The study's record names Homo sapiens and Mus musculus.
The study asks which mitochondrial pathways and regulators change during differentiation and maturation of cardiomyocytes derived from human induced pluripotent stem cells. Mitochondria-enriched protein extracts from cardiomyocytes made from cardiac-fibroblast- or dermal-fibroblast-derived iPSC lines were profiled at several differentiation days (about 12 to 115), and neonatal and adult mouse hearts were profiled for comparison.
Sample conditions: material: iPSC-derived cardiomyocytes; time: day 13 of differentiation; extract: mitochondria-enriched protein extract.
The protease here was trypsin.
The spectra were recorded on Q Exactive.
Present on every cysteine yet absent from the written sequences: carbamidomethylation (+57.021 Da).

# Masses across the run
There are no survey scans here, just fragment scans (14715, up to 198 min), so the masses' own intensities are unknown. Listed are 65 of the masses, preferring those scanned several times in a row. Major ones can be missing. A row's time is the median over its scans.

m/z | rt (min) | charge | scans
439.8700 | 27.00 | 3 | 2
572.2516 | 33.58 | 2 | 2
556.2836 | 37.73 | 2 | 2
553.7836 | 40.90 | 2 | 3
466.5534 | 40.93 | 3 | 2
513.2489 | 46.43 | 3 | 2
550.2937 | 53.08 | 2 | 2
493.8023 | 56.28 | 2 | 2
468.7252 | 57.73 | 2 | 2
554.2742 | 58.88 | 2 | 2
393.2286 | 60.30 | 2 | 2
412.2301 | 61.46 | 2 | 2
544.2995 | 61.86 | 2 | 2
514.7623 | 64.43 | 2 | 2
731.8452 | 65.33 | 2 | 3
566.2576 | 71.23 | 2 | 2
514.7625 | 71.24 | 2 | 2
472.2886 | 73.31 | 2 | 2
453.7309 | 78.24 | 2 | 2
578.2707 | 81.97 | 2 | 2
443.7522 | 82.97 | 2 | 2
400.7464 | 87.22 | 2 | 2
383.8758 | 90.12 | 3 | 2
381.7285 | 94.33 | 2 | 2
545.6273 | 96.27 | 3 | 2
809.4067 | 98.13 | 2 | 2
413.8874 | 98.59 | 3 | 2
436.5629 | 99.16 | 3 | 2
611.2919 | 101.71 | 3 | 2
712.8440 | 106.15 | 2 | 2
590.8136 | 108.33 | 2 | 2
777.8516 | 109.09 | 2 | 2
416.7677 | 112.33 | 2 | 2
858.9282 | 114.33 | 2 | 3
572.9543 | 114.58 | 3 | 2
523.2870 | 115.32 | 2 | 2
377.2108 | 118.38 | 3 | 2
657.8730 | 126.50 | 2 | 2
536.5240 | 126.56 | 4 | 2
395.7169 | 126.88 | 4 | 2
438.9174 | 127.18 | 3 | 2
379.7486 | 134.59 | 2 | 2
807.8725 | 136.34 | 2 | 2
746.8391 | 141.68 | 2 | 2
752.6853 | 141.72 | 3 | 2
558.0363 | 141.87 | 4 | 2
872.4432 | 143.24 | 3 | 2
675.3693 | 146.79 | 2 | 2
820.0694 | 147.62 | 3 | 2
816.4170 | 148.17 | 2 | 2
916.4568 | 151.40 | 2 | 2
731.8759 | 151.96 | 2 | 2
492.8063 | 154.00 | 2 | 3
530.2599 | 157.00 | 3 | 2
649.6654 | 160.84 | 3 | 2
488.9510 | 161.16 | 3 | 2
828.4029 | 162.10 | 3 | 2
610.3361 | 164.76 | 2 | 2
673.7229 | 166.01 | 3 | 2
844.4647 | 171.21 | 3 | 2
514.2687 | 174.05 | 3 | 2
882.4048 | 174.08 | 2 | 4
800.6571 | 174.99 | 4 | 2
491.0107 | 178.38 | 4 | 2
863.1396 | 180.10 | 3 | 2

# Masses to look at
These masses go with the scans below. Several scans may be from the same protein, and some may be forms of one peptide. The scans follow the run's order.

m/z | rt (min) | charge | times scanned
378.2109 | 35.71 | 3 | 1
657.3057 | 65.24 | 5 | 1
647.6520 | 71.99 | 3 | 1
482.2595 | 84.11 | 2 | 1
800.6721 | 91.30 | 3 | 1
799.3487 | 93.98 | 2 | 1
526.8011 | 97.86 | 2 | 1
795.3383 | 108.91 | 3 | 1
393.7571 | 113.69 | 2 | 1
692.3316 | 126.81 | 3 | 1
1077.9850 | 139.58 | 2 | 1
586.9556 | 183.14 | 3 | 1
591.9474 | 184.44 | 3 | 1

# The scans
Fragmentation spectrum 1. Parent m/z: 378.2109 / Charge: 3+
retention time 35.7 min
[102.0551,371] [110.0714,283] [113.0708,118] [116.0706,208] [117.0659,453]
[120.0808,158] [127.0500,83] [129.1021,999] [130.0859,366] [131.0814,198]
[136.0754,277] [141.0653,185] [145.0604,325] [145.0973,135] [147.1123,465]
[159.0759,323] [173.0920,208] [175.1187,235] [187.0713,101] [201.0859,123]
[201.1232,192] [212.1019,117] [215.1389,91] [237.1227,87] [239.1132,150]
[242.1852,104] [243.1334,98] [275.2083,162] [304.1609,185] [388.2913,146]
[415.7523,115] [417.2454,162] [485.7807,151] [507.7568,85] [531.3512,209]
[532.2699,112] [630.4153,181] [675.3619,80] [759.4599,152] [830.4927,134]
Top hit: GSGTAEVE(me)LKK (highly likely)
From: Pyruvate kinase PKM (PKM, P14618)
Fragment annotation: 102.0551 -> immonium E, 117.0659 -> a2, 127.0500 -> b2-H2O, 129.1021 -> y1-H2O, 130.0859 -> y1-NH3, 145.0604 -> b2, 147.1123 -> y1, 275.2083 -> y2, 388.2913 -> y3, 415.7523 -> y7++, 485.7807 -> y9-H2O++, 531.3512 -> y4, 630.4153 -> y5, 759.4599 -> y6, 830.4927 -> y7

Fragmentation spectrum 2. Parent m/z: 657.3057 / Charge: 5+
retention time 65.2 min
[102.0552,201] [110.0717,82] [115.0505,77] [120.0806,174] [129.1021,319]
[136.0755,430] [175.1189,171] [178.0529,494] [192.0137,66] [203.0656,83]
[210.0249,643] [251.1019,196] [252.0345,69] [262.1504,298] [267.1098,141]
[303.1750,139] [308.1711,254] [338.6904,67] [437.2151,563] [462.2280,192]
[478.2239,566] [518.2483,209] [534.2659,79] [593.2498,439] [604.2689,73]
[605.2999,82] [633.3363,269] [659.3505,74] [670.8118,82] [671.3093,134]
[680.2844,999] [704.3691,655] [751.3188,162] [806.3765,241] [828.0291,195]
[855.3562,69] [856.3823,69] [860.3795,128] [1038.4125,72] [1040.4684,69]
Top hit: VAHEPVAPPEDKESESEAKVDGETASDSESR (highly likely)
From: Phosphatidate cytidylyltransferase 2 (CDS2, O95674)
Fragment annotation: 102.0552 -> immonium E, 110.0717 -> immonium H, 175.1189 -> y1, 203.0656 -> internal SD, 262.1504 -> y2, 267.1098 -> internal HE, 308.1711 -> b3, 437.2151 -> b4, 478.2239 -> y4, 534.2659 -> b5, 593.2498 -> y5, 633.3363 -> b6, 680.2844 -> y6, 704.3691 -> b7, 751.3188 -> y7, 828.0291 -> y23+++, 860.3795 -> y24+++

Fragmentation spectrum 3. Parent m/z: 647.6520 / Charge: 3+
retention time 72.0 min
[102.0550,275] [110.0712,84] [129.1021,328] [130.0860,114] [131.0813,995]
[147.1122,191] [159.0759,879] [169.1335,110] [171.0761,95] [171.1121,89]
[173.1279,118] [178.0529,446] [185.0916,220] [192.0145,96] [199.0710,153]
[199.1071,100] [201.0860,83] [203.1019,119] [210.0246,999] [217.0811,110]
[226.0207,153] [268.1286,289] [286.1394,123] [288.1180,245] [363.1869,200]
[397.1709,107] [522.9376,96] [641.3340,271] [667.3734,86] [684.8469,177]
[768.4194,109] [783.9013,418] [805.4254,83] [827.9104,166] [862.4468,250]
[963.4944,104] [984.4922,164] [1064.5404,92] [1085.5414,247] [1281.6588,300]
Top hit: SAESPTSPVTSETGSTFKK (almost certain)
From: A-kinase anchor protein 12 (AKAP12, Q02952)
Fragment annotation: 102.0550 -> immonium E, 129.1021 -> y1-H2O, 130.0860 -> y1-NH3, 131.0813 -> a2, 147.1122 -> y1, 159.0759 -> b2, 171.1121 -> internal PT-CO, 185.0916 -> internal SP, 199.0710 -> internal ES-H2O, 199.1071 -> internal PT, 201.0860 -> internal AE, 217.0811 -> internal ES, 268.1286 -> internal SPT-H2O, 286.1394 -> internal SPT, 288.1180 -> b3, 641.3340 -> y12++, 667.3734 -> y6, 684.8469 -> y13++, 768.4194 -> y7, 783.9013 -> y15++, 984.4922 -> y9, 1085.5414 -> y10, 1281.6588 -> y12

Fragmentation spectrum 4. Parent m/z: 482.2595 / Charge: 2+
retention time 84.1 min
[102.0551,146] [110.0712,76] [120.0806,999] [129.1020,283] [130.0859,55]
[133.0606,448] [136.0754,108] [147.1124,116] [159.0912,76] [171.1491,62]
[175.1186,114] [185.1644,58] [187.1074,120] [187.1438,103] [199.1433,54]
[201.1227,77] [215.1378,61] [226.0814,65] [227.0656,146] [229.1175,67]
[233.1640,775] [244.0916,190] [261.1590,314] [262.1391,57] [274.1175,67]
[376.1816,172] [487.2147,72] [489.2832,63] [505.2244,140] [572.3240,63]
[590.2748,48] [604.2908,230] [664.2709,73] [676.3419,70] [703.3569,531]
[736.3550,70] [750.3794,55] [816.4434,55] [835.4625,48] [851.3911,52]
Top hit: LFIEEANK (more likely than not)
From: Laminin subunit alpha-4 (Lama4, P97927, Mus musculus), if the peptide is right
Fragment annotation: 102.0551 -> immonium E, 120.0806 -> immonium F, 129.1020 -> y1-H2O, 130.0859 -> y1-NH3, 147.1124 -> y1, 233.1640 -> a2, 261.1590 -> b2, 590.2748 -> y5, 703.3569 -> b6

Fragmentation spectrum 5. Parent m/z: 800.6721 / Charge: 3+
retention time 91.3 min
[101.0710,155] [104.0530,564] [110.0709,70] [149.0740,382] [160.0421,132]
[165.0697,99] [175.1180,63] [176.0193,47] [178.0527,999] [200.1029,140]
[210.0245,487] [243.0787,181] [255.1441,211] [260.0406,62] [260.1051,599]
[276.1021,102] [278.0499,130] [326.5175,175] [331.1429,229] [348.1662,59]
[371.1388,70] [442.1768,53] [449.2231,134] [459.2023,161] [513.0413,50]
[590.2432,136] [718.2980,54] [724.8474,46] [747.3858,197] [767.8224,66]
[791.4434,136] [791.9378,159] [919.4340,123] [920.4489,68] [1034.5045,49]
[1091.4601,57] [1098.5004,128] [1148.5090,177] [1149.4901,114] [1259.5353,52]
Top hit: MQAQMQMQM(ox)QGGDGDGGALGHHV (about even); MQAQMQM(ox)QMQGGDGDGGALGHHV (about even)
Same sequence; the site is what is uncertain.
From: Septin-2 (SEPTIN2, Q15019)
Fragment annotation (top candidate): 101.0710 -> immonium Q, 104.0530 -> immonium M, 110.0709 -> immonium H, 200.1029 -> internal QA, 243.0787 -> b2-NH3, 255.1441 -> y2, 260.1051 -> b2, 276.1021 -> internal QM(ox), 331.1429 -> b3, 442.1768 -> b4-NH3, 449.2231 -> y4, 459.2023 -> b4, 590.2432 -> b5, 718.2980 -> b6, 747.3858 -> y8, 767.8224 -> y16-NH3++, 919.4340 -> y10, 1148.5090 -> y13, 1259.5353 -> y14-NH3

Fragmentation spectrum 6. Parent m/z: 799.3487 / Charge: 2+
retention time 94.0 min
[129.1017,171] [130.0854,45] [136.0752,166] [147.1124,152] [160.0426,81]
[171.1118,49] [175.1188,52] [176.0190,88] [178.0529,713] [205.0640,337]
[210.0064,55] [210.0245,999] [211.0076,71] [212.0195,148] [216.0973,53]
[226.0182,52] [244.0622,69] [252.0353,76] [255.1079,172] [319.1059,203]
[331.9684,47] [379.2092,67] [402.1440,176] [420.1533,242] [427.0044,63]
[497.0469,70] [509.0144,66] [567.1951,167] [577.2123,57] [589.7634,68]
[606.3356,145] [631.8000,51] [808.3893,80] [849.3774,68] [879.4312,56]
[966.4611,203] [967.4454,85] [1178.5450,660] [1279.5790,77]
Top hit: M(ox)GNTPDSASDNLGFR (almost certain)
From: Inactive C-alpha-formylglycine-generating enzyme 2 (SUMF2, Q8NBJ7)
Fragment annotation: 175.1188 -> y1, 205.0640 -> b2, 255.1079 -> b3-CH4SO, 319.1059 -> b3, 379.2092 -> y3, 402.1440 -> b4-H2O, 420.1533 -> b4, 606.3356 -> y5, 808.3893 -> y7, 879.4312 -> y8, 966.4611 -> y9, 1178.5450 -> y11, 1279.5790 -> y12

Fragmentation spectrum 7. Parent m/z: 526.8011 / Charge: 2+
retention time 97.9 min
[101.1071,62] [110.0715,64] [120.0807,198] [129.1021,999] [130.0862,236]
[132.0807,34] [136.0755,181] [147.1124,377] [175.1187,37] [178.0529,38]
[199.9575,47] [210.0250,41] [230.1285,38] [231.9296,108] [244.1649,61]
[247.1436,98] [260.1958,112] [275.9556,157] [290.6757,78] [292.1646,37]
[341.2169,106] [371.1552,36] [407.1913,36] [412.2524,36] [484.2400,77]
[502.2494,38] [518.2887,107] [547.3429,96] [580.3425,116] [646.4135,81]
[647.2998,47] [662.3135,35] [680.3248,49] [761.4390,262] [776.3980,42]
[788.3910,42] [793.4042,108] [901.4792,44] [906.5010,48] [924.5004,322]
Top hit: KYDVSVTLK (almost certain)
From: Sodium channel regulatory subunit beta-2 (Scn2b, Q56A07, Mus musculus)
Fragment annotation: 101.1071 -> a1, 129.1021 -> y1-H2O, 130.0862 -> y1-NH3, 136.0755 -> immonium Y, 147.1124 -> y1, 260.1958 -> y2, 292.1646 -> b2, 407.1913 -> b3, 518.2887 -> precursor-NH3++, 547.3429 -> y5, 646.4135 -> y6, 761.4390 -> y7, 793.4042 -> b7, 924.5004 -> y8

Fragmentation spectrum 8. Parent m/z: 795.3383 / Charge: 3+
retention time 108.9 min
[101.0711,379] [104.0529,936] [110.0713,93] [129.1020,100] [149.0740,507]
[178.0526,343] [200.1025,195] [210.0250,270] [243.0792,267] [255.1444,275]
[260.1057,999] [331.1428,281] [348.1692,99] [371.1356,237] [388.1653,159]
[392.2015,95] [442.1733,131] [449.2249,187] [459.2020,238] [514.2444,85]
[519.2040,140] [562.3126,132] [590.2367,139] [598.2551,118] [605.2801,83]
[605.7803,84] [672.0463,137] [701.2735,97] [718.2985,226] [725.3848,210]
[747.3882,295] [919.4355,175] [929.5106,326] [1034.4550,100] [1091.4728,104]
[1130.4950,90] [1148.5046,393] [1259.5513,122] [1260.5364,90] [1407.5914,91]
Top hit: MQAQMQMQMQGGDGDGGALGHHV (almost certain)
From: Septin-2 (SEPTIN2, Q15019)
Fragment annotation: 101.0711 -> immonium Q, 104.0529 -> immonium M, 110.0713 -> immonium H, 200.1025 -> internal QA, 243.0792 -> b2-NH3, 255.1444 -> y2, 260.1057 -> b2, 331.1428 -> b3, 388.1653 -> internal QMQ, 392.2015 -> y3, 442.1733 -> b4-NH3, 449.2249 -> y4, 459.2020 -> b4, 519.2040 -> internal QMQM, 562.3126 -> y5, 590.2367 -> b5, 701.2735 -> b6-NH3, 718.2985 -> b6, 747.3882 -> y8, 919.4355 -> y10, 1034.4550 -> y11, 1091.4728 -> y12, 1130.4950 -> y13-H2O, 1148.5046 -> y13, 1407.5914 -> y15

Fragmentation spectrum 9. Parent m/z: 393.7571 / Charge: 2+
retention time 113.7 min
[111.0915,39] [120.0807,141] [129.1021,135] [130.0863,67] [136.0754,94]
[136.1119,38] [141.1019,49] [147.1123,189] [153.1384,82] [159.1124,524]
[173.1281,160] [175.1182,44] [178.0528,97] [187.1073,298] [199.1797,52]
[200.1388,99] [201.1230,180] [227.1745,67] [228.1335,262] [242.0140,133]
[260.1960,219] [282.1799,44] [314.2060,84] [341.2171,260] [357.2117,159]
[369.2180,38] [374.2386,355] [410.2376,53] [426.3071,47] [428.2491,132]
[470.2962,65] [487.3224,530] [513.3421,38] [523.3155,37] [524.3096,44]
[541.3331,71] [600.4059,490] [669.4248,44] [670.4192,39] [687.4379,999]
Top hit: no reliable match

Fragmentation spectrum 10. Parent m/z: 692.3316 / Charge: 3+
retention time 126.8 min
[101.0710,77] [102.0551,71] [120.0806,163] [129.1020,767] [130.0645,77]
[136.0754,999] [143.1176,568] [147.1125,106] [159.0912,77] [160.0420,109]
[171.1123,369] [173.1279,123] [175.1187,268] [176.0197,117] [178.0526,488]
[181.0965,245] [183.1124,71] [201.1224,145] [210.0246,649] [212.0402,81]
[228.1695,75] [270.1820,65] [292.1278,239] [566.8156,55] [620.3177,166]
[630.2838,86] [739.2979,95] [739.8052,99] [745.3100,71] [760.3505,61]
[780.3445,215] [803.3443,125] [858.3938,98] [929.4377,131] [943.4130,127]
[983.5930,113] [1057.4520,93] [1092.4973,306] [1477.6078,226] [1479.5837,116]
Top hit: GLVTVKPCYNYCSNIMR (almost certain)
From: Glypican-4 (GPC4, O75487)
Fragment annotation: 136.0754 -> immonium Y, 143.1176 -> a2, 171.1123 -> b2, 173.1279 -> internal VT-CO, 175.1187 -> y1, 183.1124 -> internal VT-H2O, 201.1224 -> internal VT, 228.1695 -> internal VK, 270.1820 -> b3, 620.3177 -> y5, 739.2979 -> y11++, 739.8052 -> y11++ 13C, 780.3445 -> y6, 803.3443 -> y12++, 943.4130 -> y7, 1057.4520 -> y8, 1477.6078 -> y11

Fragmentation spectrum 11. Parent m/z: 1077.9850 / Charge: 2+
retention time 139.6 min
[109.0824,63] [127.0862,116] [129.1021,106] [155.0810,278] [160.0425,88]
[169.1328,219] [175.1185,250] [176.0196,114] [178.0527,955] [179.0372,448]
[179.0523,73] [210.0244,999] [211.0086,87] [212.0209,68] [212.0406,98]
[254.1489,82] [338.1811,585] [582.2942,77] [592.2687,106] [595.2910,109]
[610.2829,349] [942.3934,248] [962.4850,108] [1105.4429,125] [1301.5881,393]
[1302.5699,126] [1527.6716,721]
Top hit: GPVSGTEPEPVYSMEAADYR (highly likely)
From: Src substrate cortactin (CTTN, Q14247)
Fragment annotation: 127.0862 -> a2, 155.0810 -> b2, 175.1185 -> y1, 254.1489 -> b3, 338.1811 -> y2, 610.2829 -> b7-H2O, 942.3934 -> y8, 1301.5881 -> y11, 1527.6716 -> y13

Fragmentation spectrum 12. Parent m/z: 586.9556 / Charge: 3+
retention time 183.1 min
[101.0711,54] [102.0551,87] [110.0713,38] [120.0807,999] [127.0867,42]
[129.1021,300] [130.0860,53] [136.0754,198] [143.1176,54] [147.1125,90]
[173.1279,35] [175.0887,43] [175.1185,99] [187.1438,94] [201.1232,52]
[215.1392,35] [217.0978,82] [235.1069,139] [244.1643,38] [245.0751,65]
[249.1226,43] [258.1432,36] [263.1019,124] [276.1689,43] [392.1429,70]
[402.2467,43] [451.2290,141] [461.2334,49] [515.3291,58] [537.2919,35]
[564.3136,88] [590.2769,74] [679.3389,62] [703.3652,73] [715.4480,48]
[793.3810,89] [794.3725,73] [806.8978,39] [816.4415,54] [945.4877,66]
Top hit: FDEFFKELLENAEK (almost certain)
From: Glypican-4 (GPC4, O75487)
Fragment annotation: 102.0551 -> immonium E, 120.0807 -> immonium F, 129.1021 -> y1-H2O, 130.0860 -> y1-NH3, 147.1125 -> y1, 235.1069 -> a2, 245.0751 -> internal DE, 258.1432 -> y2-H2O, 263.1019 -> b2, 276.1689 -> internal FK, 392.1429 -> b3, 461.2334 -> y4, 537.2919 -> y9++, 590.2769 -> y5, 703.3652 -> y6, 816.4415 -> y7, 945.4877 -> y8

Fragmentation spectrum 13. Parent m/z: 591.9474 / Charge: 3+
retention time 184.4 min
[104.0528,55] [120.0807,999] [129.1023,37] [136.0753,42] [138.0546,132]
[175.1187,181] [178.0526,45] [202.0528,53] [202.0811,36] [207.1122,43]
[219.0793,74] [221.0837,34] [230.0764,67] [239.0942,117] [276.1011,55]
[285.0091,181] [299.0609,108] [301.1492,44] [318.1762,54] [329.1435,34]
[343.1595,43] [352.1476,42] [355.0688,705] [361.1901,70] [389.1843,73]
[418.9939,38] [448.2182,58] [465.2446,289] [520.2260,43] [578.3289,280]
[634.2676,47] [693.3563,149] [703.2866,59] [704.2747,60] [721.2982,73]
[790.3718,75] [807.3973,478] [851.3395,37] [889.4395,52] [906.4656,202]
Top hit: AM(ox)GIMNSFLNDIFER (almost certain)
From: Putative histone H2B type 2-C (H2BC20P, Q6DN03) (or a close relative)
Fragment annotation: 104.0528 -> immonium M, 120.0807 -> immonium F, 175.1187 -> y1, 219.0793 -> b2, 276.1011 -> b3, 343.1595 -> internal LND, 361.1901 -> a4, 389.1843 -> b4, 520.2260 -> b5, 634.2676 -> b6, 703.2866 -> b7-H2O, 704.2747 -> b7-NH3, 721.2982 -> b7, 851.3395 -> b8-NH3, 889.4395 -> y7-NH3, 906.4656 -> y7

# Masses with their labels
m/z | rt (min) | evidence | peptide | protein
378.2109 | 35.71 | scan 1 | GSGTAEVE(me)LKK | PKM
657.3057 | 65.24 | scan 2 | VAHEPVAPPEDKESESEAKVDGETASDSESR | CDS2
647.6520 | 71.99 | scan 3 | SAESPTSPVTSETGSTFKK | AKAP12
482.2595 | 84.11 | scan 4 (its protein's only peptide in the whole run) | LFIEEANK (uncertain) | Lama4, if the peptide is right (rests on one peptide)
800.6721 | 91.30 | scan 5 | MQAQMQMQM(ox)QGGDGDGGALGHHV (site uncertain) | SEPTIN2
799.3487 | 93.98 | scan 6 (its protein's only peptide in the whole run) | M(ox)GNTPDSASDNLGFR | SUMF2 (rests on one peptide)
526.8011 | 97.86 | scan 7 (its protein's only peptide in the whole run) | KYDVSVTLK | Scn2b (rests on one peptide)
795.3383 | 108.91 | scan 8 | MQAQMQMQMQGGDGDGGALGHHV | SEPTIN2
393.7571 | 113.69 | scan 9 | unknown | -
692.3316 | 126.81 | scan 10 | GLVTVKPCYNYCSNIMR | GPC4
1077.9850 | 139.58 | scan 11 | GPVSGTEPEPVYSMEAADYR | CTTN
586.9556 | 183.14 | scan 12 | FDEFFKELLENAEK | GPC4
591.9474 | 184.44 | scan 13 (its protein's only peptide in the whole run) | AM(ox)GIMNSFLNDIFER | H2BC20P (or a close relative) (rests on one peptide)

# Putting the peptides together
- Scans 10 and 12: 2 peptides of Glypican-4 (GPC4, O75487). These scans cover residues 105-118 and 259-275 of its 556 residues.